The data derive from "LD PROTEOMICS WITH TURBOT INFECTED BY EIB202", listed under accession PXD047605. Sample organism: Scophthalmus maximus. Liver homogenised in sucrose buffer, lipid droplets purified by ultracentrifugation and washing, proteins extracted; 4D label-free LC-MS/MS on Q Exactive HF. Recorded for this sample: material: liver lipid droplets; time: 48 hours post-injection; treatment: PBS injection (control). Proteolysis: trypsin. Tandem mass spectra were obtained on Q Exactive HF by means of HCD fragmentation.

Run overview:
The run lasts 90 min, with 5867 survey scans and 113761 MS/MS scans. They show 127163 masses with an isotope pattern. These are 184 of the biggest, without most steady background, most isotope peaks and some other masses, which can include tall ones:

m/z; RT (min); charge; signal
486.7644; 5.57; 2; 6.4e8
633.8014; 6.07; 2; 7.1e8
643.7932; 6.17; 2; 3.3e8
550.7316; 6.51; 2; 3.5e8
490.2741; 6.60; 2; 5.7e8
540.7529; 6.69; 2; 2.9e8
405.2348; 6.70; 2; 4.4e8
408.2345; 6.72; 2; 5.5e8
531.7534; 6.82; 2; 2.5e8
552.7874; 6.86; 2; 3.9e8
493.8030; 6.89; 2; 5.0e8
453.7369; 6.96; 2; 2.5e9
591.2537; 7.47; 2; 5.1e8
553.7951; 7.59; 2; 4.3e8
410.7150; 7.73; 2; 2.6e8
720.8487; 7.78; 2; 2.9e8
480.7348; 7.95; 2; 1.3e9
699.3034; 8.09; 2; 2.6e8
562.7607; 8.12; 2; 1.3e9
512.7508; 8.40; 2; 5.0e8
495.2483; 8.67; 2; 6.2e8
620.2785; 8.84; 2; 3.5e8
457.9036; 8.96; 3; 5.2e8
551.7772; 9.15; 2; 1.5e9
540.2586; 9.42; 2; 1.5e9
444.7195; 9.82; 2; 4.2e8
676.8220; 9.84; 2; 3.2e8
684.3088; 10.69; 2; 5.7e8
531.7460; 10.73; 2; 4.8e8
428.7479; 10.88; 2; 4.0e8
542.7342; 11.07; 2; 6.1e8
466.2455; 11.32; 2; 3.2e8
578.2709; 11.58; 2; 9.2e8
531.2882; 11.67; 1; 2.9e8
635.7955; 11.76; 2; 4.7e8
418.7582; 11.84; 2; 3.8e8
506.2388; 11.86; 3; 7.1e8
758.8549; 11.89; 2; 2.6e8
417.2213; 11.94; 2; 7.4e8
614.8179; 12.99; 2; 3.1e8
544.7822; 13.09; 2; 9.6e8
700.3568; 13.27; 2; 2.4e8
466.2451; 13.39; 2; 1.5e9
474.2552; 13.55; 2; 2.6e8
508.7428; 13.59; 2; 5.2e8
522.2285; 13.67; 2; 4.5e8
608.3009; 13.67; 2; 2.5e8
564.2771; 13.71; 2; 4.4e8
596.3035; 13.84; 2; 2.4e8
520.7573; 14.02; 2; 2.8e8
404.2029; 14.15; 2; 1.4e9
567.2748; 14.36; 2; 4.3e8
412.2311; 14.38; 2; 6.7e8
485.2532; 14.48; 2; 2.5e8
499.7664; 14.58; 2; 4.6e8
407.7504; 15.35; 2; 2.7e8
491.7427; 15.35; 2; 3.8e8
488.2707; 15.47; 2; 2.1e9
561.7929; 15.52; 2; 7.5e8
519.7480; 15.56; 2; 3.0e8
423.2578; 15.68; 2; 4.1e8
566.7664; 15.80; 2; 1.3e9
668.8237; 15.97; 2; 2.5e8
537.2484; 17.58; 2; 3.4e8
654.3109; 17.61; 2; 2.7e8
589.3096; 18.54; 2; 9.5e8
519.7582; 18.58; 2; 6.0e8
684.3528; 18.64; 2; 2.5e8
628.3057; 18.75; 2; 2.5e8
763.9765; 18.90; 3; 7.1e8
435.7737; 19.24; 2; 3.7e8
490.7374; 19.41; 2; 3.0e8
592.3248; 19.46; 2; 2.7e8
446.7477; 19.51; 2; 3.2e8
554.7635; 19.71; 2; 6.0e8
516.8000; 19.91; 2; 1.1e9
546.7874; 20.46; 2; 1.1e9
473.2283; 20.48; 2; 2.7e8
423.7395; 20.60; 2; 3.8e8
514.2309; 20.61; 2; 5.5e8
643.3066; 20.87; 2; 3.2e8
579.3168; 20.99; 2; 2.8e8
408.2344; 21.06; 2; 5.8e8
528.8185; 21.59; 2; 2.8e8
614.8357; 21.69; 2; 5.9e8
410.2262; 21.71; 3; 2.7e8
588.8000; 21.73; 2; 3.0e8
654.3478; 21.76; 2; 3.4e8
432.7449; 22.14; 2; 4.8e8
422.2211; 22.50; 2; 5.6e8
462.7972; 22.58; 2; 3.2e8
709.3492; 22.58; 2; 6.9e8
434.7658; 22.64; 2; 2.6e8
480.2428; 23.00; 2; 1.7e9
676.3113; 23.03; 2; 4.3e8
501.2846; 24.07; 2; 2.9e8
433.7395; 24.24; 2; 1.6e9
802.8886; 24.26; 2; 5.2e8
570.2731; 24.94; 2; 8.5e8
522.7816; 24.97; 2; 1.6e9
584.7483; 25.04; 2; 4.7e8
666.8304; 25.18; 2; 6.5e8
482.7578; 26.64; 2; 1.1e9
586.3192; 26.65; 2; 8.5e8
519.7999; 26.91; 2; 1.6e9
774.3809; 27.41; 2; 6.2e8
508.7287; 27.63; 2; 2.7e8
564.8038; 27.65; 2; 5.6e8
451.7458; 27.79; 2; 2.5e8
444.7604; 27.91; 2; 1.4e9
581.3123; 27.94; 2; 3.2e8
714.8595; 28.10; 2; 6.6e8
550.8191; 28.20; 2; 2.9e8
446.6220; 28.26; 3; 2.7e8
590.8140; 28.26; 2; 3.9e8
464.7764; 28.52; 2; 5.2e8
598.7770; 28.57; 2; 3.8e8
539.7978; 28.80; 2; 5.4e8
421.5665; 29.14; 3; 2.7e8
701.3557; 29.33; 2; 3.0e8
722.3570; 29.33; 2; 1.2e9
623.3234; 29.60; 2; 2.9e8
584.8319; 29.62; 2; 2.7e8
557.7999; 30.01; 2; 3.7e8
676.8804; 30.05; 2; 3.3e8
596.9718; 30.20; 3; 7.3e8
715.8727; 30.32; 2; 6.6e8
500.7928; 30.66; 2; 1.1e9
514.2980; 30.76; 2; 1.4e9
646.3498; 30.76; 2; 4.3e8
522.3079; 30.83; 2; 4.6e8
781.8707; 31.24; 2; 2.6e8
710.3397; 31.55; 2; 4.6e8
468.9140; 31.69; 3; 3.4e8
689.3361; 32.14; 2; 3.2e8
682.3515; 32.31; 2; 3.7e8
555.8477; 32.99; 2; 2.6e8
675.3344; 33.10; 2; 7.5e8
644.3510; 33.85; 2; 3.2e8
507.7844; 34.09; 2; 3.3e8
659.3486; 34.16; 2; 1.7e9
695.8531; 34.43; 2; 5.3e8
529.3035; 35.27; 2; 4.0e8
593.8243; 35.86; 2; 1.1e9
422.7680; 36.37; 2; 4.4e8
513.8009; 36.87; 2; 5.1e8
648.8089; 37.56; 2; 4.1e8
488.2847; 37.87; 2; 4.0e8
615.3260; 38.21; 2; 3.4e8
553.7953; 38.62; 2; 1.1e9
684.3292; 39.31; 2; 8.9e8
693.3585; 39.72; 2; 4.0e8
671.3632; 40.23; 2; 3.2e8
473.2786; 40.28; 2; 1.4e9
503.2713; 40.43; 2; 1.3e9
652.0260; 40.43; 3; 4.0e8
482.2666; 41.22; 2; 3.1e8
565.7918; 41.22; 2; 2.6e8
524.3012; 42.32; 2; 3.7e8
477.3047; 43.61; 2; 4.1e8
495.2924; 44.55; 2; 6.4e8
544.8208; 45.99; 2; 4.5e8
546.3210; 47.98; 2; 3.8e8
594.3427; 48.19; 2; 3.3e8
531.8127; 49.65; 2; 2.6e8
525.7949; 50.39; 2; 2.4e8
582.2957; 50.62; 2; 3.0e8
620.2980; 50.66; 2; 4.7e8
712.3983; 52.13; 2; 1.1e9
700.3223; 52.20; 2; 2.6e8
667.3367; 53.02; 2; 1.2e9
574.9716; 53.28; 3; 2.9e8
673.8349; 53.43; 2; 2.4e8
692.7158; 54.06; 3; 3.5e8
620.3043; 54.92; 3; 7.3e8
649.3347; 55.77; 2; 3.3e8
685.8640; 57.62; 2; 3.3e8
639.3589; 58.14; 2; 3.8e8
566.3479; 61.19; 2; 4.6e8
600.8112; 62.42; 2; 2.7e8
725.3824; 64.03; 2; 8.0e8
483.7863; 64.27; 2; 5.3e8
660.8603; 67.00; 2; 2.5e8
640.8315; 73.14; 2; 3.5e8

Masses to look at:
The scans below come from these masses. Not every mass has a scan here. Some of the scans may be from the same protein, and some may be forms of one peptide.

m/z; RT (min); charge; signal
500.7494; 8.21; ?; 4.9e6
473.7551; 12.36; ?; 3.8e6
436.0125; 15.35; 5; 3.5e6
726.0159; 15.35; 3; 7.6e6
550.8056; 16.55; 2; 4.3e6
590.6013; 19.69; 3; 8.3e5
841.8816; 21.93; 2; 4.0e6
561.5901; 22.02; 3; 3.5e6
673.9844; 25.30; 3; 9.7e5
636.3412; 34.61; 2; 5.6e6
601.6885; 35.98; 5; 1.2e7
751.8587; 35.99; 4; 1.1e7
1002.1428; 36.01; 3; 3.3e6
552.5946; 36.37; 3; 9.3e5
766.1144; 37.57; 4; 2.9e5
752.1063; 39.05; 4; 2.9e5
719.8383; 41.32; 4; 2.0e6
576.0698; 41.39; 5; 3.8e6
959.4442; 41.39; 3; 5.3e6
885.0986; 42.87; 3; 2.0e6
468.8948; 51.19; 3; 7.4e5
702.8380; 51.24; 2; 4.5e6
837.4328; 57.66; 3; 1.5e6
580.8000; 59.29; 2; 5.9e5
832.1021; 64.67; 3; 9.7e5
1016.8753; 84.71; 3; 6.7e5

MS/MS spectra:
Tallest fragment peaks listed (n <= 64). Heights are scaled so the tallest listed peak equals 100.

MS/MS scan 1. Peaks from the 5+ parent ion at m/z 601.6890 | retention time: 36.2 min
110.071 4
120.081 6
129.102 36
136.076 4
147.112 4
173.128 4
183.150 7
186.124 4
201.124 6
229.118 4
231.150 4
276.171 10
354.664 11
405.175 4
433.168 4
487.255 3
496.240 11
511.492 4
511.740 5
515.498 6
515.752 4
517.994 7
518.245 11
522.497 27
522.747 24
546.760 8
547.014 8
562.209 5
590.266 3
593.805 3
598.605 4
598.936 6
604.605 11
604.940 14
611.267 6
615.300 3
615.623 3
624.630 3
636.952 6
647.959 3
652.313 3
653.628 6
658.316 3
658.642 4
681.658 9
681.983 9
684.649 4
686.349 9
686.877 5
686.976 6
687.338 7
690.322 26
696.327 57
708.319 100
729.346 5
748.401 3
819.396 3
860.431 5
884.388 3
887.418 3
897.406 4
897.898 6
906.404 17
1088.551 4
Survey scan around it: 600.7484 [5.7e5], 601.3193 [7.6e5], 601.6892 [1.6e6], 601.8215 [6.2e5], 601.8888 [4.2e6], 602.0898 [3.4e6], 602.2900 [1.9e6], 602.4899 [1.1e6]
Ion assignments: 147.112 is y1 | 496.240 is y4 | 611.267 is y5 | 708.319 is y6 | 354.664 is y6++ | 276.171 is b2 | 624.630 is b16+++ | 658.316 is b17+++ | 696.327 is b18+++ | 129.102 is y1-H2O | 173.128 is int(SL-CO) | 201.124 is int(SL) | 110.071 is imm. H | 120.081 is imm. F | 136.076 is imm. Y
Best hit: KFPWGDGNHSLFHNPHTNPLPDGYEK - fairly high, 90%

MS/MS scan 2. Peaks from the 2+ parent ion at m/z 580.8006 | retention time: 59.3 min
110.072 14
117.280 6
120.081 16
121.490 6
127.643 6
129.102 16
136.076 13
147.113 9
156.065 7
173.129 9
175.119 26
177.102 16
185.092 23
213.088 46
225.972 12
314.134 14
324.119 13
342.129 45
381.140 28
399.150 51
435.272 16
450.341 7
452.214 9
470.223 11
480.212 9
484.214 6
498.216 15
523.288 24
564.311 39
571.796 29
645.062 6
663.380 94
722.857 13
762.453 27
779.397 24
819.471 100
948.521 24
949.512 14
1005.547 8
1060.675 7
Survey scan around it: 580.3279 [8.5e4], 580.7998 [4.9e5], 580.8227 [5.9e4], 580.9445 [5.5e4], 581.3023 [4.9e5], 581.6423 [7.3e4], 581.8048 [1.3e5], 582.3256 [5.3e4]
Ion assignments: 147.113 is y1 | 819.471 is y7 | 948.521 is y8 | 523.288 is y9++ | 213.088 is b2 | 342.129 is b3 | 470.223 is b4 | 129.102 is y1-H2O | 324.119 is b3-H2O | 452.214 is b4-H2O | 185.092 is a2 | 314.134 is a3 | 571.796 is parent-H2O++
Best hit: DPEKSLTWGK - medium, 80%

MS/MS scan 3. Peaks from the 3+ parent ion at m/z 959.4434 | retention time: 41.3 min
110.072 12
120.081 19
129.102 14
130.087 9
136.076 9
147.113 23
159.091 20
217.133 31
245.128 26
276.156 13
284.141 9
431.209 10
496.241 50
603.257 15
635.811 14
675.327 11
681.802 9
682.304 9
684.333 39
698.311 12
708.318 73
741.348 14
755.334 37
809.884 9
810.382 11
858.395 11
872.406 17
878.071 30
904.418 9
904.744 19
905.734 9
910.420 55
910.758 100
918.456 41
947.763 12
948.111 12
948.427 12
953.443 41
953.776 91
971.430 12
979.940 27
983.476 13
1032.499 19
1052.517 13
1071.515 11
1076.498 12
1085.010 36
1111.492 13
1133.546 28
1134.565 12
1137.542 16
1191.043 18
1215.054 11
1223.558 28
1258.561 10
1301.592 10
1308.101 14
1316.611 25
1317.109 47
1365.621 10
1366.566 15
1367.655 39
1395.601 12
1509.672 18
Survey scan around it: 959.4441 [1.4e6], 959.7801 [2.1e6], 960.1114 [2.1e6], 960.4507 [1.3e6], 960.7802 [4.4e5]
Relative to scan 1, the neutral mass is about 128.10 Da lighter. Shared peaks include that scan's y1, y4 and y6.
Ion assignments: 147.113 is y1 | 276.156 is y2 | 496.241 is y4 | 708.318 is y6 | 918.456 is y8 | 1032.499 is y9 | 1133.546 is y10 | 635.811 is y11++ | 1367.655 is y12 | 684.333 is y12++ | 741.348 is y13++ | 809.884 is y14++ | 983.476 is y17++ | 1137.542 is y20++ | 1223.558 is y22++ | 1316.611 is y23++ | 878.071 is y23+++ | 910.420 is y24+++ | 245.128 is b2 | 431.209 is b3 | 603.257 is b5 | 1111.492 is b10 | 1258.561 is b11 | 1395.601 is b12 | 698.311 is b12++ | 1509.672 is b13 | 755.334 is b13++ | 872.406 is b15++ | 979.940 is b17++ | 1085.010 is b19++ | 1191.043 is b21++ | 1365.621 is b24++ | 129.102 is y1-H2O | 130.087 is y1-NH3 | 675.327 is y12-H2O++ | 1215.054 is y22-NH3++ | 1308.101 is y23-NH3++ | 971.430 is b17-NH3++ | 1076.498 is b19-NH3++ | 217.133 is a2 | 953.443 is parent-H2O+++ | 953.776 is parent-NH3+++ | 284.141 is int(PW) | 110.072 is imm. H | 120.081 is imm. F | 136.076 is imm. Y | 159.091 is imm. W | 810.382 is y14++ isotope | 910.758 is y24+++ isotope | 1317.109 is y23++ isotope
Best hit: FPWGDGNHSLFHNPHTNPLPDGYEK - high, 99%

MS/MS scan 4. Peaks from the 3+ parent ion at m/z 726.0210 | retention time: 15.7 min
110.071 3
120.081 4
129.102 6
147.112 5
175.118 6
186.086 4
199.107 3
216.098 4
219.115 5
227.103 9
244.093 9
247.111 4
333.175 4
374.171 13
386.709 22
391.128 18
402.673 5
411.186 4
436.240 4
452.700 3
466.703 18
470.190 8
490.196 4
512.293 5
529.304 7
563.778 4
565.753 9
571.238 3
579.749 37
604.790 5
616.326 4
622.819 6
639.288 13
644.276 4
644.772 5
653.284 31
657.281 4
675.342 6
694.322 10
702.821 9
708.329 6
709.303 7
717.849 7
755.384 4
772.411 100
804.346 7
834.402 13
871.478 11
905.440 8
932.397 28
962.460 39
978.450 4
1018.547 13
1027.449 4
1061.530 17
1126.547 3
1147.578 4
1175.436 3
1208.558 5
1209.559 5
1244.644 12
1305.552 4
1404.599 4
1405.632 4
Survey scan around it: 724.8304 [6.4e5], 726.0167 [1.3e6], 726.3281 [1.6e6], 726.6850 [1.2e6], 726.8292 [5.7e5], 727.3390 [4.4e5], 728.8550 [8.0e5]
Ion assignments: 175.118 is y1 | 512.293 is y4 | 772.411 is y6 | 386.709 is y6++ | 871.478 is y7 | 436.240 is y7++ | 1018.547 is y8 | 1147.578 is y9 | 1244.644 is y10 | 622.819 is y10++ | 186.086 is b2 | 804.346 is b7 | 402.673 is b7++ | 932.397 is b8 | 466.703 is b8++ | 579.749 is b10++ | 1305.552 is b11 | 653.284 is b11++ | 702.821 is b12++ | 755.384 is y6-NH3 | 657.281 is b6-H2O | 571.238 is b10-NH3++ | 644.276 is b11-H2O++ | 644.772 is b11-NH3++ | 199.107 is int(PE-CO) | 227.103 is int(PE) | 374.171 is int(PEF) | 110.071 is imm. H | 120.081 is imm. F
Best hit: GQQHSHEQPEFVPYSHLR - fairly high, 90%
Likely interfering peptide: NEM(ox)VGASMSPVGEK (2+, m/z 726.33): 147.112 is y1 | 244.093 is b2 | 333.175 is y3 | 391.128 is b3 | 490.196 is b4 | 616.326 is y6 | 834.402 is y8 | 905.440 is y9 | 962.460 is y10 | 1061.530 is y11 | 1208.558 is y12

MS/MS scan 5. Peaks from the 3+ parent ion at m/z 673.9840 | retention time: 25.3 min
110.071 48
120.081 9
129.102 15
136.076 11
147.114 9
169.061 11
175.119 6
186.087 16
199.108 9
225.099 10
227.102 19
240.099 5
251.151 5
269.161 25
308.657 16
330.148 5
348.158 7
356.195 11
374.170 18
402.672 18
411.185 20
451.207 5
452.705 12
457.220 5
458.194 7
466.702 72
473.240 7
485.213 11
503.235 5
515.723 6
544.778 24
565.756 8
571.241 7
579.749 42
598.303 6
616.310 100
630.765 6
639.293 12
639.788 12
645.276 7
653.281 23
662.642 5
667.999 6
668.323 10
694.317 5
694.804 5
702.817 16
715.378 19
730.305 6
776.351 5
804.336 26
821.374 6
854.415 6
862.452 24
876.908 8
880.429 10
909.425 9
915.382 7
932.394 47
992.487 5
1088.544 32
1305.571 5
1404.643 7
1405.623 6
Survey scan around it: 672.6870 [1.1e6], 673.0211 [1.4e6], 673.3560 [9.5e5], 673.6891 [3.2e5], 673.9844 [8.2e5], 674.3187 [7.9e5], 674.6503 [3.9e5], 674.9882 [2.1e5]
Compared with scan 4, this peptide measures about 156.11 Da lighter. Recurring here: scan 4's b7, b7++, b8, b8++, b10++, b11, b11++ and b12++. Moved by the same mass, divided by the ion's charge: that scan's y6 to 616.310 (y5 here), y6++ to 308.657 (y5++ here), y7 to 715.378 (y6 here), y8 to 862.452 (y7 here), y10 to 1088.544 (y9 here).
Ion assignments: 269.161 is y2 | 356.195 is y3 | 616.310 is y5 | 308.657 is y5++ | 715.378 is y6 | 862.452 is y7 | 1088.544 is y9 | 544.778 is y9++ | 186.087 is b2 | 451.207 is b4 | 804.336 is b7 | 402.672 is b7++ | 932.394 is b8 | 466.702 is b8++ | 579.749 is b10++ | 1305.571 is b11 | 653.281 is b11++ | 1404.643 is b12 | 702.817 is b12++ | 251.151 is y2-H2O | 598.303 is y5-H2O | 776.351 is y13-H2O++ | 909.425 is y15-NH3++ | 169.061 is b2-NH3 | 915.382 is b8-NH3 | 458.194 is b8-NH3++ | 571.241 is b10-NH3++ | 694.317 is b12-NH3++ | 199.108 is int(PE-CO) | 225.099 is int(HS) | 227.102 is int(PE) | 330.148 is int(PYS-H2O) | 348.158 is int(PYS) | 374.170 is int(PEF) | 473.240 is int(PEFV) | 485.213 is int(PYSH) | 110.071 is imm. H | 120.081 is imm. F | 136.076 is imm. Y
Best hit: GQQHSHEQPEFVPYSHL - high, 99%

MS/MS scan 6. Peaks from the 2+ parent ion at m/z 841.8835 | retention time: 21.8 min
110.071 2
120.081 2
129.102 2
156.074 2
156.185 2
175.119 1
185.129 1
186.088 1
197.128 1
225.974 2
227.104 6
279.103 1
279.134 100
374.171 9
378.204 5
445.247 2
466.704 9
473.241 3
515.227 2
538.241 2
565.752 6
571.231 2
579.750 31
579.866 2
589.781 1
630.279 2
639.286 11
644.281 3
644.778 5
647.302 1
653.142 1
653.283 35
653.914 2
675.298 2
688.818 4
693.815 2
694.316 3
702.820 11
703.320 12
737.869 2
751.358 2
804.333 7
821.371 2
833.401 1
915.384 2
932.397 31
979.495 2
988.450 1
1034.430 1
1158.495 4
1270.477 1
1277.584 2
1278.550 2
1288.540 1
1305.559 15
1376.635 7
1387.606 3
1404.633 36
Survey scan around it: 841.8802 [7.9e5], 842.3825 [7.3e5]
Compared with scan 5, this peptide measures about 337.18 Da lighter. The peaks in common include scan 5's b7, b8, b8++, b10++, b11, b11++, b12 and b12++. Shifted by that mass: scan 5's y5 to 279.134 (y2 here), y6 to 378.204 (y3 here), y9 to 751.358 (y6 here).
Ion assignments: 279.134 is y2 | 378.204 is y3 | 751.358 is y6 | 186.088 is b2 | 538.241 is b5 | 675.298 is b6 | 804.333 is b7 | 932.397 is b8 | 466.704 is b8++ | 515.227 is b9++ | 1158.495 is b10 | 579.750 is b10++ | 1305.559 is b11 | 653.283 is b11++ | 1404.633 is b12 | 702.820 is b12++ | 915.384 is b8-NH3 | 571.231 is b10-NH3++ | 1288.540 is b11-NH3 | 644.281 is b11-H2O++ | 644.778 is b11-NH3++ | 1387.606 is b12-NH3 | 693.815 is b12-H2O++ | 694.316 is b12-NH3++ | 647.302 is a6 | 1376.635 is a12 | 197.128 is int(VP) | 227.104 is int(PE) | 374.171 is int(PEF) | 473.241 is int(PEFV) | 110.071 is imm. H | 120.081 is imm. F | 703.320 is b12++ isotope
Best hit: GQQHSHEQPEFVPY - high, 99%

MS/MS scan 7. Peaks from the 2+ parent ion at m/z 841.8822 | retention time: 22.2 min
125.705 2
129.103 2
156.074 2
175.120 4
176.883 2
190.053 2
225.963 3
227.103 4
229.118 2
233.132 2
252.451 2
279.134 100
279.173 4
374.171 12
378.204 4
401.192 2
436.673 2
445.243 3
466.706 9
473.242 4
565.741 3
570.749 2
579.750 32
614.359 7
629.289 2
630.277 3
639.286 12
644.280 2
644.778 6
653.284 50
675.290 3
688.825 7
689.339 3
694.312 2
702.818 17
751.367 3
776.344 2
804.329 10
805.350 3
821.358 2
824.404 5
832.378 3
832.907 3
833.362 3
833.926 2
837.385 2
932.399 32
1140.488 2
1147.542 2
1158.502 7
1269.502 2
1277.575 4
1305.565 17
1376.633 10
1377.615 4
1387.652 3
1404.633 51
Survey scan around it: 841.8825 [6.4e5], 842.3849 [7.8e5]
The same precursor as scan 6 and at about the same time. Recurring here: scan 6's b10++, b11, b11++, b12, b12++, y2, y3 and y6.
Ion assignments: 279.134 is y2 | 378.204 is y3 | 751.367 is y6 | 675.290 is b6 | 804.329 is b7 | 932.399 is b8 | 466.706 is b8++ | 1158.502 is b10 | 579.750 is b10++ | 1305.565 is b11 | 653.284 is b11++ | 1404.633 is b12 | 702.818 is b12++ | 1140.488 is b10-H2O | 570.749 is b10-H2O++ | 644.280 is b11-H2O++ | 644.778 is b11-NH3++ | 694.312 is b12-NH3++ | 776.344 is a7 | 1277.575 is a11 | 1376.633 is a12 | 833.362 is parent-NH3++ | 227.103 is int(PE) | 374.171 is int(PEF) | 473.242 is int(PEFV)
Best hit: GQQHSHEQPEFVPY - fairly high, 85%

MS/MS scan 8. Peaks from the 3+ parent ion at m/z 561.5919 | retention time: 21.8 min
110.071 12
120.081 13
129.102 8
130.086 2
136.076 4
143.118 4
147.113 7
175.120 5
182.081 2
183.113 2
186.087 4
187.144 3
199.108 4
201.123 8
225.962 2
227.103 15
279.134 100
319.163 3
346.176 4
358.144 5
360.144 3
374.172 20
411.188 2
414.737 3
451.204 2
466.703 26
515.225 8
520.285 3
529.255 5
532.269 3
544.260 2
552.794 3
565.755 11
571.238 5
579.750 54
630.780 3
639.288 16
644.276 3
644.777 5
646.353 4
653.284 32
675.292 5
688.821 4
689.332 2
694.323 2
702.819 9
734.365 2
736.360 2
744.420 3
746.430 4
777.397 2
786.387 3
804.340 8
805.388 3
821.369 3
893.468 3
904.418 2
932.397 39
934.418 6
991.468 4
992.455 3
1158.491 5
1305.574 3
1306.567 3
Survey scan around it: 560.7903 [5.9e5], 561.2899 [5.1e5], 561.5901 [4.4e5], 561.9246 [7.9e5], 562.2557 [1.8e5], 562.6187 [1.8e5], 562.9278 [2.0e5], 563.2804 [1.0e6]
The same neutral mass as scan 6, at another charge and at about the same time. The peaks in common include that scan's b8, b8++, b9++, b10, b10++, b11++, b12++ and y2.
Ion assignments: 182.081 is y1 | 279.134 is y2 | 186.087 is b2 | 451.204 is b4 | 675.292 is b6 | 804.340 is b7 | 932.397 is b8 | 466.703 is b8++ | 515.225 is b9++ | 1158.491 is b10 | 579.750 is b10++ | 653.284 is b11++ | 702.819 is b12++ | 571.238 is b10-NH3++ | 644.276 is b11-H2O++ | 644.777 is b11-NH3++ | 199.108 is int(PE-CO) | 227.103 is int(PE) | 374.172 is int(PEF) | 110.071 is imm. H | 120.081 is imm. F | 136.076 is imm. Y
Best hit: GQQHSHEQPEFVPY - high, 99%

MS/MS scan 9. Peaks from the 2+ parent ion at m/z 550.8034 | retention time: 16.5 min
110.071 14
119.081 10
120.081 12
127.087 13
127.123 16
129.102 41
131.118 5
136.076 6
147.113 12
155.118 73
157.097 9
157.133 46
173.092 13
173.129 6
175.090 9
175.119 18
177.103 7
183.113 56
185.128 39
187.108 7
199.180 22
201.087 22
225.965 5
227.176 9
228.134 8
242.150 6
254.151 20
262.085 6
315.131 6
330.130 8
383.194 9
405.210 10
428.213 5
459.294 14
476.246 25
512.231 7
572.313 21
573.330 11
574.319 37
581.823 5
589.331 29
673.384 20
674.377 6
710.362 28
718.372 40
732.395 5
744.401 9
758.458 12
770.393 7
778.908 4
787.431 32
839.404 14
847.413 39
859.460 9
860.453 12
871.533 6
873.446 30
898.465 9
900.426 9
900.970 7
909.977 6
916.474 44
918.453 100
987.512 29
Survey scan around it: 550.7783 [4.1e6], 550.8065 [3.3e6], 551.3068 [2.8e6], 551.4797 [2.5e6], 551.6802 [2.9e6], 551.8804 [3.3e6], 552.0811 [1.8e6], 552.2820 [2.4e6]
Ion assignments: 147.113 is y1 | 459.294 is y4 | 574.319 is y5 | 673.384 is y6 | 787.431 is y7 | 916.474 is y8 | 987.512 is y9 | 185.128 is b2 | 428.213 is b4 | 129.102 is y1-H2O | 898.465 is y8-H2O | 157.133 is a2 | 315.131 is int(AEN)
Best hit: LAENVDAQLK - high, 99%

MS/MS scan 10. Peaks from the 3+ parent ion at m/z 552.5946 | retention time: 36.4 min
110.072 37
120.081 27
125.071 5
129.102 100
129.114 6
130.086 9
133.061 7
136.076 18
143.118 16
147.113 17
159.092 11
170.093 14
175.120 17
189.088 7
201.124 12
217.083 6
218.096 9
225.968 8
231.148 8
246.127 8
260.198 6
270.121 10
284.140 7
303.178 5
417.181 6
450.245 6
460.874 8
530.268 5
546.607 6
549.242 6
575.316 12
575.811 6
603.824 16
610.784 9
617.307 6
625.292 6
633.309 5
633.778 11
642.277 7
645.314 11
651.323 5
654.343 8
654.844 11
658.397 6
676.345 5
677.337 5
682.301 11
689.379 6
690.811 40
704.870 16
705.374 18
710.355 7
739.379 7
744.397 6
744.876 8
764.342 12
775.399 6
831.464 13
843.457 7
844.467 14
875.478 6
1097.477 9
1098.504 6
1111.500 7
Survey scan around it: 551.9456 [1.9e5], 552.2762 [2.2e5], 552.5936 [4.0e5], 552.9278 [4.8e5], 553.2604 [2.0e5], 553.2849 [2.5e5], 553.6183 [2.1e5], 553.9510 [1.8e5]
Ion assignments: 133.061 is y1 | 270.121 is y2 | 417.181 is y3 | 530.268 is y4 | 617.307 is y5 | 1097.477 is y10 | 549.242 is y10++ | 642.277 is y11++ | 690.811 is y12++ | 460.874 is y12+++ | 764.342 is y13++ | 633.778 is y11-NH3++ | 682.301 is y12-NH3++ | 110.072 is imm. H | 120.081 is imm. F | 159.092 is imm. W
Best hit: KFPWGDGNHSLFHN - high, 99%

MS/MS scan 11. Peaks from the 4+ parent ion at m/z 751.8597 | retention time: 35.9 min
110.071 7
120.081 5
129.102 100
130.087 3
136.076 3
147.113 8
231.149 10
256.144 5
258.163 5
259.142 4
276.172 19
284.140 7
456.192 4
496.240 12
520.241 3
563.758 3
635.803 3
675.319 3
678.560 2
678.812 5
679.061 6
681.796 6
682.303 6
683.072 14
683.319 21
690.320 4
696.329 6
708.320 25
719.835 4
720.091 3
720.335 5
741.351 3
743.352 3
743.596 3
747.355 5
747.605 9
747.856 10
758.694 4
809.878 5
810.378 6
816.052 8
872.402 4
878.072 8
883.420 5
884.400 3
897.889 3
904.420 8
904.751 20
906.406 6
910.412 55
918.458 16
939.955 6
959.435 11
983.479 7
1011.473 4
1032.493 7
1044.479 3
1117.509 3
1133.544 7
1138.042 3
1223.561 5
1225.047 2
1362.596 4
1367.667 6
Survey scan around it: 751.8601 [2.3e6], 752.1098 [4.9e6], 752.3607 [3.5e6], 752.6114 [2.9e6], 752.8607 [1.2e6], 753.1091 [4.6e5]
The same neutral mass as scan 1, at another charge and at about the same time. Shared peaks include scan 1's b2, b18+++, y1, y4 and y6.
Ion assignments: 147.113 is y1 | 496.240 is y4 | 708.320 is y6 | 918.458 is y8 | 1032.493 is y9 | 1133.544 is y10 | 635.803 is y11++ | 1367.667 is y12 | 741.351 is y13++ | 809.878 is y14++ | 883.420 is y15++ | 939.955 is y16++ | 983.479 is y17++ | 758.694 is y20+++ | 1223.561 is y22++ | 816.052 is y22+++ | 878.072 is y23+++ | 683.072 is y24++++ | 959.435 is y25+++ | 719.835 is y25++++ | 276.172 is b2 | 520.241 is b9++ | 563.758 is b10++ | 696.329 is b18+++ | 910.412 is b24+++ | 129.102 is y1-H2O | 130.087 is y1-NH3 | 690.320 is y6-H2O | 675.319 is y12-H2O++ | 258.163 is b2-H2O | 259.142 is b2-NH3 | 884.400 is b8-H2O | 810.378 is b14-H2O++ | 747.355 is parent-H2O++++ | 747.605 is parent-NH3++++ | 256.144 is int(PW-CO) | 284.140 is int(PW) | 110.071 is imm. H | 120.081 is imm. F | 136.076 is imm. Y | 683.319 is y24++++ isotope | 720.091 is y25++++ isotope | 747.856 is parent-NH3++++ isotope
Best hit: KFPWGDGNHSLFHNPHTNPLPDGYEK - high, 99%

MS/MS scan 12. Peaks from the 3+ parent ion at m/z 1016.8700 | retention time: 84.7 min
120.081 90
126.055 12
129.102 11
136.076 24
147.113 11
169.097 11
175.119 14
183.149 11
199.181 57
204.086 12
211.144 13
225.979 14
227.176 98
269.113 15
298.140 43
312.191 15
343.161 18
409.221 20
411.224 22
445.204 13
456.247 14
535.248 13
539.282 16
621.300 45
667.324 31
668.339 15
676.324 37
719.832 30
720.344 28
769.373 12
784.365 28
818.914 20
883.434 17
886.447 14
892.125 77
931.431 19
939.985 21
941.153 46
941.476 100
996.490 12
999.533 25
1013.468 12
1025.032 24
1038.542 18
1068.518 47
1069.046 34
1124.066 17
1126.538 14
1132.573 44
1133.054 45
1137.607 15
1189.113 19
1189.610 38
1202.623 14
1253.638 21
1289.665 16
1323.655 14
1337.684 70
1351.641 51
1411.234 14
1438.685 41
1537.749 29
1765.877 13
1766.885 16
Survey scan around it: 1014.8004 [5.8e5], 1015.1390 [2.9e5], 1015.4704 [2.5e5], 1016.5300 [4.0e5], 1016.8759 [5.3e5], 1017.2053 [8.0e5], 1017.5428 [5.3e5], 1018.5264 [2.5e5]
Ion assignments: -
Best hit: none found

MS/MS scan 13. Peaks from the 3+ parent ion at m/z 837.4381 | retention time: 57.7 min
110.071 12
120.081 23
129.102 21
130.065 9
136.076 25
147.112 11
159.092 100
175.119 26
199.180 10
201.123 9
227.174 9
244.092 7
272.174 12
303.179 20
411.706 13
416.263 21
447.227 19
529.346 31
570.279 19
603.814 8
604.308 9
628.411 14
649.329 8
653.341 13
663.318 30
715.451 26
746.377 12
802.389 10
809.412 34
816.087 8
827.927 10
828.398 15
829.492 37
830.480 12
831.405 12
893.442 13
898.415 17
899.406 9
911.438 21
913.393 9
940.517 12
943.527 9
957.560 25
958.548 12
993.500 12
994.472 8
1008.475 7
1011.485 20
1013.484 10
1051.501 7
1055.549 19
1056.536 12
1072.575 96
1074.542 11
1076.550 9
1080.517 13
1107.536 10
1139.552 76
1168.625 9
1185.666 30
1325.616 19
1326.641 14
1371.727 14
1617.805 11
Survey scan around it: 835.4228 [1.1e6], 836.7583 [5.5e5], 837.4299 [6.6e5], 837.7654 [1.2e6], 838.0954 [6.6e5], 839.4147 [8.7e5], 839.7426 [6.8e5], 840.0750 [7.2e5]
Ion assignments: 175.119 is y1 | 303.179 is y2 | 416.263 is y3 | 529.346 is y4 | 628.411 is y5 | 715.451 is y6 | 829.492 is y7 | 957.560 is y8 | 1072.575 is y9 | 1185.666 is y10 | 1371.727 is y11 | 227.174 is b2 | 898.415 is b8 | 1011.485 is b9 | 1139.552 is b10 | 570.279 is b10++ | 1325.616 is b11 | 663.318 is b11++ | 940.517 is y8-NH3 | 1055.549 is y9-NH3 | 1168.625 is y10-NH3 | 1076.550 is y18-H2O++ | 993.500 is b9-H2O | 994.472 is b9-NH3 | 1617.805 is b14-CH4SO | 199.180 is a2 | 201.123 is int(SL) | 244.092 is int(DQ) | 110.071 is imm. H | 159.092 is imm. W
Best hit: ILNAHM(ox)DSLQWIDQNSVLLQR - fairly high, 90%

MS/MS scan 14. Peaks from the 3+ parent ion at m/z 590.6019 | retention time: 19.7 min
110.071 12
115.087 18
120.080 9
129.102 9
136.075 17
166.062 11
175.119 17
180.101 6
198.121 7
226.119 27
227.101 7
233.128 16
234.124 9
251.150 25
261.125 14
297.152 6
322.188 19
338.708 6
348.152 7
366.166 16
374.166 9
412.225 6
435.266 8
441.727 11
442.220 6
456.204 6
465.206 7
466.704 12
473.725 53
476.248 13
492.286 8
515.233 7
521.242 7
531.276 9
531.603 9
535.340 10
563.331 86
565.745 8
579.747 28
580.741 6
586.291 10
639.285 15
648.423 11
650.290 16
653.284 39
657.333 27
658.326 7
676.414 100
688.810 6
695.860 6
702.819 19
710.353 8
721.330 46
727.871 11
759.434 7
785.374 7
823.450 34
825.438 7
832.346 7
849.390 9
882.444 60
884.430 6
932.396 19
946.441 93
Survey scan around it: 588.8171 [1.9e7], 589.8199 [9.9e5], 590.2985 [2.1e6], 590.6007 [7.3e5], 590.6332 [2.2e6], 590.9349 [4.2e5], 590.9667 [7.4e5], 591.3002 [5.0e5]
Against scan 8, the neutral mass is about 87.03 Da heavier. The peaks in common include scan 8's b8, b8++, b9++, b10++, b11++ and b12++. Shifted by that mass: that scan's y2 to 366.166 (y3 here).
Ion assignments: 366.166 is y3 | 932.396 is b8 | 466.704 is b8++ | 515.233 is b9++ | 579.747 is b10++ | 653.284 is b11++ | 702.819 is b12++ | 348.152 is y3-H2O | 110.071 is imm. H | 120.080 is imm. F | 136.075 is imm. Y
Best hit: GQQHSHEQPEFVPYS - medium, 75%

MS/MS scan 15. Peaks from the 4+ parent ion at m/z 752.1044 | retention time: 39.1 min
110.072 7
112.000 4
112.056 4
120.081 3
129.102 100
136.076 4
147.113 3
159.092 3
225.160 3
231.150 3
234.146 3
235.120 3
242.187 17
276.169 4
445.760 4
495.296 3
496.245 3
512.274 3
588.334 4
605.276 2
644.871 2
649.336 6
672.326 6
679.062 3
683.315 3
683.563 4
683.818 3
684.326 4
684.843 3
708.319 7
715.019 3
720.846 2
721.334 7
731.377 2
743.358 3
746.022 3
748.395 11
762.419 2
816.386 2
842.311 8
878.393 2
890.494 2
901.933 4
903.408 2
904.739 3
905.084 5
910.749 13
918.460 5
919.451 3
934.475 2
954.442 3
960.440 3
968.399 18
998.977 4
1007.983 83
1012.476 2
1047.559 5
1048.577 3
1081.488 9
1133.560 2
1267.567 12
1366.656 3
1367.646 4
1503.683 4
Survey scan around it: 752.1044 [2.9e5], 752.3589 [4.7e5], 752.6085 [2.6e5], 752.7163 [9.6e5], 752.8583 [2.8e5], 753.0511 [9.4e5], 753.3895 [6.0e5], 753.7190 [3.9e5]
Against scan 11, this peptide measures about 0.98 Da heavier. Shared peaks include scan 11's b2, y1, y4, y6, y8, y10 and y12. Shifted by that mass, divided by the ion's charge: that scan's b24+++ to 910.749, y22+++ to 816.386, y23+++ to 878.393, y24++++ to 683.315.
Ion assignments: 147.113 is y1 | 496.245 is y4 | 708.319 is y6 | 918.460 is y8 | 1133.560 is y10 | 1367.646 is y12 | 684.326 is y12++ | 816.386 is y22+++ | 878.393 is y23+++ | 683.315 is y24++++ | 276.169 is b2 | 903.408 is b8 | 910.749 is b24+++ | 129.102 is y1-H2O | 110.072 is imm. H | 120.081 is imm. F | 136.076 is imm. Y | 159.092 is imm. W | 683.563 is y24++++ isotope | 683.818 is y24++++ 2nd isotope
Best hit: KFPWGDGN(deam)HSLFHNPHTNPLPDGYEK - medium, 65%; else KFPWGDGNHSLFHN(deam)PHTNPLPDGYEK - very low, 15%
The doubt is over which residue is modified.

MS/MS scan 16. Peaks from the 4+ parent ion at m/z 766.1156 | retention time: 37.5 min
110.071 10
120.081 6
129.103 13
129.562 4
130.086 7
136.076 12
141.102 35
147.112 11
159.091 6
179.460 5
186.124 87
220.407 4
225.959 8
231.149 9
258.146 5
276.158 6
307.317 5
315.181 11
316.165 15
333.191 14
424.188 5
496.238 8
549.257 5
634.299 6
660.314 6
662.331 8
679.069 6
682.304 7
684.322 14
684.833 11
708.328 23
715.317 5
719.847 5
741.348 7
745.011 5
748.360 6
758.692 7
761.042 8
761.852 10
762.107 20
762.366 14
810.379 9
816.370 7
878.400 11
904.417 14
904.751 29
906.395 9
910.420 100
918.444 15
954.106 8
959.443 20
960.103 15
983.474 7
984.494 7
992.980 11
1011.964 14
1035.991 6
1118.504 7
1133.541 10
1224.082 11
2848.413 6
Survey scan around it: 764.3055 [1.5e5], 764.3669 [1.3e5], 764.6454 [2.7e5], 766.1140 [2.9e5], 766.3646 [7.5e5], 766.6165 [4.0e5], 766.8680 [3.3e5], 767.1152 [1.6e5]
Relative to scan 11, the neutral mass is about 57.02 Da heavier. Recurring here: scan 11's y1, y4, y6, y8, y10, y13++, y17++ and y20+++. Shifted by that mass: scan 11's b2 to 333.191.
Ion assignments: 147.112 is y1 | 276.158 is y2 | 496.238 is y4 | 708.328 is y6 | 918.444 is y8 | 1133.541 is y10 | 684.322 is y12++ | 741.348 is y13++ | 983.474 is y17++ | 758.692 is y20+++ | 910.420 is y24+++ | 186.124 is b1 | 333.191 is b2 | 959.443 is b8 | 129.103 is y1-H2O | 130.086 is y1-NH3 | 258.146 is y2-H2O | 315.181 is b2-H2O | 316.165 is b2-NH3 | 761.852 is parent-NH3++++ | 110.071 is imm. H | 120.081 is imm. F | 136.076 is imm. Y | 159.091 is imm. W | 762.107 is parent-NH3++++ isotope
Best hit: (cam)-KFPWGDGNHSLFHNPHTNPLPDGYEK - fairly high, 85%; else K(cam)FPWGDGNHSLFHNPHTNPLPDGYEK - very low, 5%
The doubt is over which residue is modified.

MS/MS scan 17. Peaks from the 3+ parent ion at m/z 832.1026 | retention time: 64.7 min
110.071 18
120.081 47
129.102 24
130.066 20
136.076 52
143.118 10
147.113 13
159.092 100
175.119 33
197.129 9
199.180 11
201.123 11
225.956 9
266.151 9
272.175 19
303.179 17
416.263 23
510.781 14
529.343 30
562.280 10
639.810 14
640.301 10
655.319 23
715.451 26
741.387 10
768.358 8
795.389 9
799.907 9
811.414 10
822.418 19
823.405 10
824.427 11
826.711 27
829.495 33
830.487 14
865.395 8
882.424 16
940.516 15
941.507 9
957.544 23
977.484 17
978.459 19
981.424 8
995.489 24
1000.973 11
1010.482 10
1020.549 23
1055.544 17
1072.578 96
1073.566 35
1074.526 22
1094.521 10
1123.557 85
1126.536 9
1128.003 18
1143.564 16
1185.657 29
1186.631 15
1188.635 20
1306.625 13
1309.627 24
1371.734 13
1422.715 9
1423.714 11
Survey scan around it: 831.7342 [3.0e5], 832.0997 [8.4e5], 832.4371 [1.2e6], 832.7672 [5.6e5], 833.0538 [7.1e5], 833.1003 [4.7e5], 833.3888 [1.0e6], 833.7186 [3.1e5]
Against scan 13, this peptide measures about 16.01 Da lighter. The peaks in common include that scan's y3, y4, y6, y7, y8, y9, y10 and y11. Shifted by that mass, divided by the ion's charge: scan 13's b8 to 882.424, b9 to 995.489, b10 to 1123.557, b10++ to 562.280, b11 to 1309.627.
Ion assignments: 175.119 is y1 | 303.179 is y2 | 416.263 is y3 | 529.343 is y4 | 715.451 is y6 | 829.495 is y7 | 957.544 is y8 | 1072.578 is y9 | 1185.657 is y10 | 1371.734 is y11 | 795.389 is b7 | 882.424 is b8 | 995.489 is b9 | 1123.557 is b10 | 562.280 is b10++ | 1309.627 is b11 | 655.319 is b11++ | 1422.715 is b12 | 940.516 is y8-NH3 | 1055.544 is y9-NH3 | 741.387 is y12-H2O++ | 266.151 is b5-H2O++ | 865.395 is b8-NH3 | 977.484 is b9-H2O | 978.459 is b9-NH3 | 199.180 is a2 | 201.123 is int(SL) | 110.071 is imm. H | 159.092 is imm. W | 1423.714 is b12 isotope
Best hit: ILNAHMDSLQWIDQNSVLLQR - high, 99%
Likely interfering peptide: NTLIC(cam)HVTGFYPAPVQVYWTK (3+, m/z 832.09): 147.113 is y1 | 824.427 is y6 | 1020.549 is y8 | 1143.564 is b10 | 1188.635 is y10 | 1306.625 is b11

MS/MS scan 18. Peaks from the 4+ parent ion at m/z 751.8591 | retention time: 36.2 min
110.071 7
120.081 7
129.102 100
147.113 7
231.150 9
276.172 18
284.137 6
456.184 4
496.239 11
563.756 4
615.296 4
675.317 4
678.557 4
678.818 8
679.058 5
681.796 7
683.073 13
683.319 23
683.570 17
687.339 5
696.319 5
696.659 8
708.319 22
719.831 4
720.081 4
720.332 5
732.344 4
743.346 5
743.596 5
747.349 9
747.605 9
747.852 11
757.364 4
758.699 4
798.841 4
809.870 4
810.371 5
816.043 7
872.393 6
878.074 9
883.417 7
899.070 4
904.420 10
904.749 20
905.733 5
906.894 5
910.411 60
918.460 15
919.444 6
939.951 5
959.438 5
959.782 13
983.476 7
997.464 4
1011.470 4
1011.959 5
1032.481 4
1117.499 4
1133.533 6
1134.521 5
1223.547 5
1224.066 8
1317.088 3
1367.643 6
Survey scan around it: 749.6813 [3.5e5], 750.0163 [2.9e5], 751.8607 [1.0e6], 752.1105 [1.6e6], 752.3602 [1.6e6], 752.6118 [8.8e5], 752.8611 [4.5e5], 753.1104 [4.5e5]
The same neutral mass as scan 1, in a different charge state and at about the same time. The peaks in common include that scan's b2, b18+++, y1, y4 and y6.
Ion assignments: 147.113 is y1 | 496.239 is y4 | 708.319 is y6 | 918.460 is y8 | 1032.481 is y9 | 1133.533 is y10 | 1367.643 is y12 | 809.870 is y14++ | 883.417 is y15++ | 939.951 is y16++ | 983.476 is y17++ | 758.699 is y20+++ | 1223.547 is y22++ | 816.043 is y22+++ | 878.074 is y23+++ | 959.438 is y25+++ | 719.831 is y25++++ | 276.172 is b2 | 563.756 is b10++ | 696.319 is b18+++ | 910.411 is b24+++ | 129.102 is y1-H2O | 675.317 is y12-H2O++ | 732.344 is y13-H2O++ | 810.371 is b14-H2O++ | 747.349 is parent-H2O++++ | 747.605 is parent-NH3++++ | 284.137 is int(PW) | 456.184 is int(PWGD) | 110.071 is imm. H | 120.081 is imm. F | 696.659 is b18+++ isotope | 720.081 is y25++++ isotope | 720.332 is y25++++ 2nd isotope | 747.852 is parent-NH3++++ isotope
Best hit: KFPWGDGNHSLFHNPHTNPLPDGYEK - high, 99%

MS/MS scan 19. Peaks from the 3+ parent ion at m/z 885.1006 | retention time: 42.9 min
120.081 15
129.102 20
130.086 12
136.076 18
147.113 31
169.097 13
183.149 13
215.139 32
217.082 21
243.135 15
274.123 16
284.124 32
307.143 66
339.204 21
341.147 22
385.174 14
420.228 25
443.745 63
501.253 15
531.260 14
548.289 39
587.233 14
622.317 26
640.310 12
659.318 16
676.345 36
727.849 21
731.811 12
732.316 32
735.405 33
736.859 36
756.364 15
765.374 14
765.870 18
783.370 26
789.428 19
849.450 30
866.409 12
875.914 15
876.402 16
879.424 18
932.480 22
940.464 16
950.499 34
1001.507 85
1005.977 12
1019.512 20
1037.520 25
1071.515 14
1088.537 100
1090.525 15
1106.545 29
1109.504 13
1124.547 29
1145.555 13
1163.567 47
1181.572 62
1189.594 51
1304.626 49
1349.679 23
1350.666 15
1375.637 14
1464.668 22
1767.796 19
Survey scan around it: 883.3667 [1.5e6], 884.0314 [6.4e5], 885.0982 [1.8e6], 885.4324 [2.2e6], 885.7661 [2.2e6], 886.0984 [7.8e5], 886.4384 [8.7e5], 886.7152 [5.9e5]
Ion assignments: 147.113 is y1 | 307.143 is y2 | 420.228 is y3 | 548.289 is y4 | 676.345 is y5 | 789.428 is y6 | 443.745 is y7++ | 1001.507 is y8 | 501.253 is y8++ | 1088.537 is y9 | 1189.594 is y10 | 1304.626 is y11 | 1375.637 is y12 | 736.859 is y13++ | 765.374 is y14++ | 243.135 is b2 | 622.317 is b5 | 735.405 is b6 | 849.450 is b7 | 950.499 is b8 | 1037.520 is b9 | 1124.547 is b10 | 1181.572 is b11 | 1349.679 is b13 | 1464.668 is b14 | 783.370 is b15++ | 1767.796 is b17 | 129.102 is y1-H2O | 130.086 is y1-NH3 | 531.260 is y4-NH3 | 659.318 is y5-NH3 | 1071.515 is y9-NH3 | 727.849 is y13-H2O++ | 756.364 is y14-H2O++ | 932.480 is b8-H2O | 1019.512 is b9-H2O | 1106.545 is b10-H2O | 1163.567 is b11-H2O | 215.139 is a2 | 879.424 is parent-NH3+++ | 169.097 is int(PA) | 217.082 is int(DT) | 274.123 is int(IC(cam)) | 284.124 is int(PAD) | 339.204 is int(PLQ) | 341.147 is int(GPAD) | 385.174 is int(PADT) | 587.233 is int(PADTSD) | 765.870 is y14++ isotope
Best hit: EIIEHLNTSSGPADTSDPLQQIC(cam)K - high, 99%

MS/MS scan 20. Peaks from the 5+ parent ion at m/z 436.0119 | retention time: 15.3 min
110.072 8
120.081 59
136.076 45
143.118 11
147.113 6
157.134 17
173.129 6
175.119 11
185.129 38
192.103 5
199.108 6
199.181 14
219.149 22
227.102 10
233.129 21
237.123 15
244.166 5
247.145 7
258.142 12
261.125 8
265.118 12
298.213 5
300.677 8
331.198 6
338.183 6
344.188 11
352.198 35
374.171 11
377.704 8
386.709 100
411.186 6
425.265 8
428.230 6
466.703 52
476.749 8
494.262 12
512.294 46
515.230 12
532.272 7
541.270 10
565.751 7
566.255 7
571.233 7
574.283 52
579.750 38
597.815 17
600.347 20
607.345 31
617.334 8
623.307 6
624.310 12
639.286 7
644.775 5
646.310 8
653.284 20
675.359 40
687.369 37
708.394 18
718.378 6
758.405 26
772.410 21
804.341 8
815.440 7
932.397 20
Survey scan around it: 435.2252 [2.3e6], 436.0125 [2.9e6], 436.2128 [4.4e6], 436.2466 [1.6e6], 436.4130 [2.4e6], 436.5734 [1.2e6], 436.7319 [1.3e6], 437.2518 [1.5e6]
Same neutral mass as scan 4, in a different charge state and at about the same time. Recurring here: that scan's b8, b8++, b10++, b11++, y1, y4, y6 and y6++.
Ion assignments: 175.119 is y1 | 425.265 is y3 | 512.294 is y4 | 675.359 is y5 | 338.183 is y5++ | 772.410 is y6 | 386.709 is y6++ | 258.142 is y6+++ | 804.341 is b7 | 932.397 is b8 | 466.703 is b8++ | 515.230 is b9++ | 579.750 is b10++ | 653.284 is b11++ | 377.704 is y6-H2O++ | 571.233 is b10-NH3++ | 644.775 is b11-NH3++ | 199.108 is int(PE-CO) | 219.149 is int(FV-CO) | 227.102 is int(PE) | 233.129 is int(PY-CO) | 247.145 is int(FV) | 261.125 is int(PY) | 374.171 is int(PEF) | 110.072 is imm. H | 120.081 is imm. F | 136.076 is imm. Y
Best hit: GQQHSHEQPEFVPYSHLR - high, 99%

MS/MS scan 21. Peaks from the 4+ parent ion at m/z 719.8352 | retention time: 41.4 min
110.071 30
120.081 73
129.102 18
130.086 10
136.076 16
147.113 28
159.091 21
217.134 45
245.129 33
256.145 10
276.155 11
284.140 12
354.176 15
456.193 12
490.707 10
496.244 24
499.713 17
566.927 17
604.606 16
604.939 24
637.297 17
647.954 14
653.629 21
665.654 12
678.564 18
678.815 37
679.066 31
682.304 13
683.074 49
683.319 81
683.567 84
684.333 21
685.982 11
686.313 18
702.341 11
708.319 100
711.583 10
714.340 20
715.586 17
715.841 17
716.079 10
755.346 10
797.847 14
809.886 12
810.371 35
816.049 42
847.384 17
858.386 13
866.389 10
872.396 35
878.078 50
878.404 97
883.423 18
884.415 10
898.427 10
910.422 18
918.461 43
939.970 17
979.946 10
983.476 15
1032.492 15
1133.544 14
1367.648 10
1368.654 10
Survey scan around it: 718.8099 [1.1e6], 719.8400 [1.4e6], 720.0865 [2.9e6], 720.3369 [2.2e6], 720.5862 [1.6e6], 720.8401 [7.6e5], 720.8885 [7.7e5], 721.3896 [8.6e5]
Same neutral mass as scan 3, at another charge and at about the same time. The peaks in common include scan 3's y9, y10, y12, y12++, y14++, y17++, y23+++ and y24+++.
Ion assignments: 147.113 is y1 | 276.155 is y2 | 496.244 is y4 | 708.319 is y6 | 918.461 is y8 | 1032.492 is y9 | 1133.544 is y10 | 1367.648 is y12 | 684.333 is y12++ | 809.886 is y14++ | 883.423 is y15++ | 939.970 is y16++ | 983.476 is y17++ | 816.049 is y22+++ | 878.078 is y23+++ | 910.422 is y24+++ | 683.074 is y24++++ | 245.129 is b2 | 456.193 is b8++ | 499.713 is b9++ | 755.346 is b13++ | 872.396 is b15++ | 979.946 is b17++ | 653.629 is b17+++ | 685.982 is b18+++ | 129.102 is y1-H2O | 130.086 is y1-NH3 | 490.707 is b9-H2O++ | 217.134 is a2 | 715.586 is parent-NH3++++ | 256.145 is int(PW-CO) | 284.140 is int(PW) | 110.071 is imm. H | 120.081 is imm. F | 136.076 is imm. Y | 159.091 is imm. W | 683.319 is y24++++ isotope | 683.567 is y24++++ 2nd isotope | 686.313 is b18+++ isotope | 715.841 is parent-NH3++++ isotope | 1368.654 is y12 isotope
Best hit: FPWGDGNHSLFHNPHTNPLPDGYEK - high, 99%

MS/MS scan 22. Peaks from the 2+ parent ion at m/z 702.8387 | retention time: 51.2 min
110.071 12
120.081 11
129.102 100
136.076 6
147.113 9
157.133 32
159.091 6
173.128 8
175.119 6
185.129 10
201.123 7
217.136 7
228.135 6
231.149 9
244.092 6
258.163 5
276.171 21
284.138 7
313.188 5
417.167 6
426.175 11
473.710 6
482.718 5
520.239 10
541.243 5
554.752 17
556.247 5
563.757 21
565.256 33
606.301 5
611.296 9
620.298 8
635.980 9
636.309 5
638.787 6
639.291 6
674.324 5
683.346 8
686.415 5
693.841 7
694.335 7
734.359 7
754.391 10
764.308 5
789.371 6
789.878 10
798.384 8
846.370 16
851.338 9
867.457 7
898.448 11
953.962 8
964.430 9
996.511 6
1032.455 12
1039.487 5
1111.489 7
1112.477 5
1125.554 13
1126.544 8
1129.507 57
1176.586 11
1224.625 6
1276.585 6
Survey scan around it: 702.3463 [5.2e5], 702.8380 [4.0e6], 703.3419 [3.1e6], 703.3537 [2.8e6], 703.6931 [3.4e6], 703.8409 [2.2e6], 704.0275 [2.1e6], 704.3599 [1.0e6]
Against scan 10, the neutral mass is about 251.10 Da lighter. Shifted by that mass, divided by the ion's charge: that scan's y10 to 846.370 (y8 here), y12++ to 565.256 (y10++ here), y13++ to 638.787 (y11++ here).
Ion assignments: 674.324 is y6 | 846.370 is y8 | 1032.455 is y9 | 1129.507 is y10 | 565.256 is y10++ | 1276.585 is y11 | 638.787 is y11++ | 276.171 is b2 | 1039.487 is b9 | 520.239 is b9++ | 563.757 is b10++ | 620.298 is b11++ | 1111.489 is y10-H2O | 1112.477 is y10-NH3 | 556.247 is y10-H2O++ | 258.163 is b2-H2O | 554.752 is b10-H2O++ | 611.296 is b11-H2O++ | 693.841 is parent-H2O++ | 694.335 is parent-NH3++ | 173.128 is int(SL-CO) | 201.123 is int(SL) | 284.138 is int(PW) | 110.071 is imm. H | 120.081 is imm. F | 159.091 is imm. W | 639.291 is y11++ isotope
Best hit: KFPWGDGNHSLF - high, 99%

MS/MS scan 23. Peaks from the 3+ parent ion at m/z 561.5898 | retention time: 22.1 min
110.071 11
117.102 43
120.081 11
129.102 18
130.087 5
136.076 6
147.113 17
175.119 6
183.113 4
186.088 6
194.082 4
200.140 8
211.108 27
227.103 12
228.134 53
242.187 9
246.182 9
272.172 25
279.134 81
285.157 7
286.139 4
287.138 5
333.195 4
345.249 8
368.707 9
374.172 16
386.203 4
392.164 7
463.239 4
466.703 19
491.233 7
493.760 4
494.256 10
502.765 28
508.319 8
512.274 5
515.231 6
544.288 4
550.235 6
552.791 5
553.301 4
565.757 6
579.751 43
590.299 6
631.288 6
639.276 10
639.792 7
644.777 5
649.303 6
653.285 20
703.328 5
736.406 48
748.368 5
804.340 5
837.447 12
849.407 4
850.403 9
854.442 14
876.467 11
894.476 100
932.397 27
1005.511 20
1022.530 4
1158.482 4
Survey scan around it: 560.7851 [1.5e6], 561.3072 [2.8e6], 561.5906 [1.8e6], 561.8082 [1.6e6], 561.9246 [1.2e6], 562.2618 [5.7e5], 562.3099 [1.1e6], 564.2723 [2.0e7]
The same neutral mass as scan 7, in a different charge state and at about the same time. Shared peaks include that scan's b7, b8, b8++, b10++, b11++ and y2.
Ion assignments: 279.134 is y2 | 186.088 is b2 | 804.340 is b7 | 932.397 is b8 | 466.703 is b8++ | 515.231 is b9++ | 579.751 is b10++ | 653.285 is b11++ | 644.777 is b11-NH3++ | 374.172 is int(PEF) | 110.071 is imm. H | 120.081 is imm. F | 136.076 is imm. Y
Best hit: GQQHSHEQPEFVPY - high, 99%

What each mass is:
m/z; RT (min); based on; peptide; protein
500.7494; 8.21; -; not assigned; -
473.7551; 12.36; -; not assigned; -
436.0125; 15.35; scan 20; GQQHSHEQPEFVPYSHLR; Cytochrome c oxidase subunit (A0A2U9CRS0)
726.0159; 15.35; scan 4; GQQHSHEQPEFVPYSHLR; Cytochrome c oxidase subunit (A0A2U9CRS0)
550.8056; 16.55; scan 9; LAENVDAQLK; nup62l
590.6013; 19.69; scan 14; GQQHSHEQPEFVPYS (uncertain); Cytochrome c oxidase subunit (A0A2U9CRS0), if the peptide is right
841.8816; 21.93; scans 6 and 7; GQQHSHEQPEFVPY; Cytochrome c oxidase subunit (A0A2U9CRS0)
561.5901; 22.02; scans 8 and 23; GQQHSHEQPEFVPY; Cytochrome c oxidase subunit (A0A2U9CRS0)
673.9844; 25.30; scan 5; GQQHSHEQPEFVPYSHL; Cytochrome c oxidase subunit (A0A2U9CRS0)
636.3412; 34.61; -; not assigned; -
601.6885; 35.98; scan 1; KFPWGDGNHSLFHNPHTNPLPDGYEK; Cytochrome c oxidase subunit (A0A2U9CRS0)
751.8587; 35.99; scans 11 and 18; KFPWGDGNHSLFHNPHTNPLPDGYEK; Cytochrome c oxidase subunit (A0A2U9CRS0)
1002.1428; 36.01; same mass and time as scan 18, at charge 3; KFPWGDGNHSLFHNPHTNPLPDGYEK; Cytochrome c oxidase subunit (A0A2U9CRS0)
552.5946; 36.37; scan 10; KFPWGDGNHSLFHN; Cytochrome c oxidase subunit (A0A2U9CRS0)
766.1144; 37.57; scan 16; (cam)-KFPWGDGNHSLFHNPHTNPLPDGYEK (site uncertain); Cytochrome c oxidase subunit (A0A2U9CRS0)
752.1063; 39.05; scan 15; KFPWGDGN(deam)HSLFHNPHTNPLPDGYEK (uncertain); Cytochrome c oxidase subunit (A0A2U9CRS0), if the peptide is right
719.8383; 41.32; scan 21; FPWGDGNHSLFHNPHTNPLPDGYEK; Cytochrome c oxidase subunit (A0A2U9CRS0)
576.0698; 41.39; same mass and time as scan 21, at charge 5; FPWGDGNHSLFHNPHTNPLPDGYEK; Cytochrome c oxidase subunit (A0A2U9CRS0)
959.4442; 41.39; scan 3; FPWGDGNHSLFHNPHTNPLPDGYEK; Cytochrome c oxidase subunit (A0A2U9CRS0)
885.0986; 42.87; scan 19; EIIEHLNTSSGPADTSDPLQQIC(cam)K; nup62l
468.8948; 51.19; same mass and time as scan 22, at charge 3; KFPWGDGNHSLF; Cytochrome c oxidase subunit (A0A2U9CRS0)
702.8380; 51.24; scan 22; KFPWGDGNHSLF; Cytochrome c oxidase subunit (A0A2U9CRS0)
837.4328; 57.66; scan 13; ILNAHM(ox)DSLQWIDQNSVLLQR; nup62l
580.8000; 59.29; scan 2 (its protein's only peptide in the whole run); DPEKSLTWGK (uncertain); Uncharacterized protein (A0A2U9BWP1), if the peptide is right (rests on one peptide)
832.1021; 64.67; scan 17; ILNAHMDSLQWIDQNSVLLQR; nup62l
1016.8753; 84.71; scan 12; not assigned; -

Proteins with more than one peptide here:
- Scans 1, 3, 4, 5, 6, 7, 8, 10, 11, 16, 18, 20, 21, 22 and 23: 7 peptides of Cytochrome c oxidase subunit (F2P81_015295, A0A2U9CRS0). These scans cover residues 49-66 and 71-96 of its 99 residues. Scans 14 and 15 may belong here too.
- Scans 9, 13, 17 and 19: 3 peptides of Nuclear pore glycoprotein p62 (nup62l, A0A8D3AUI6). These scans cover residues 491-500 and 508-552 of its 577 residues.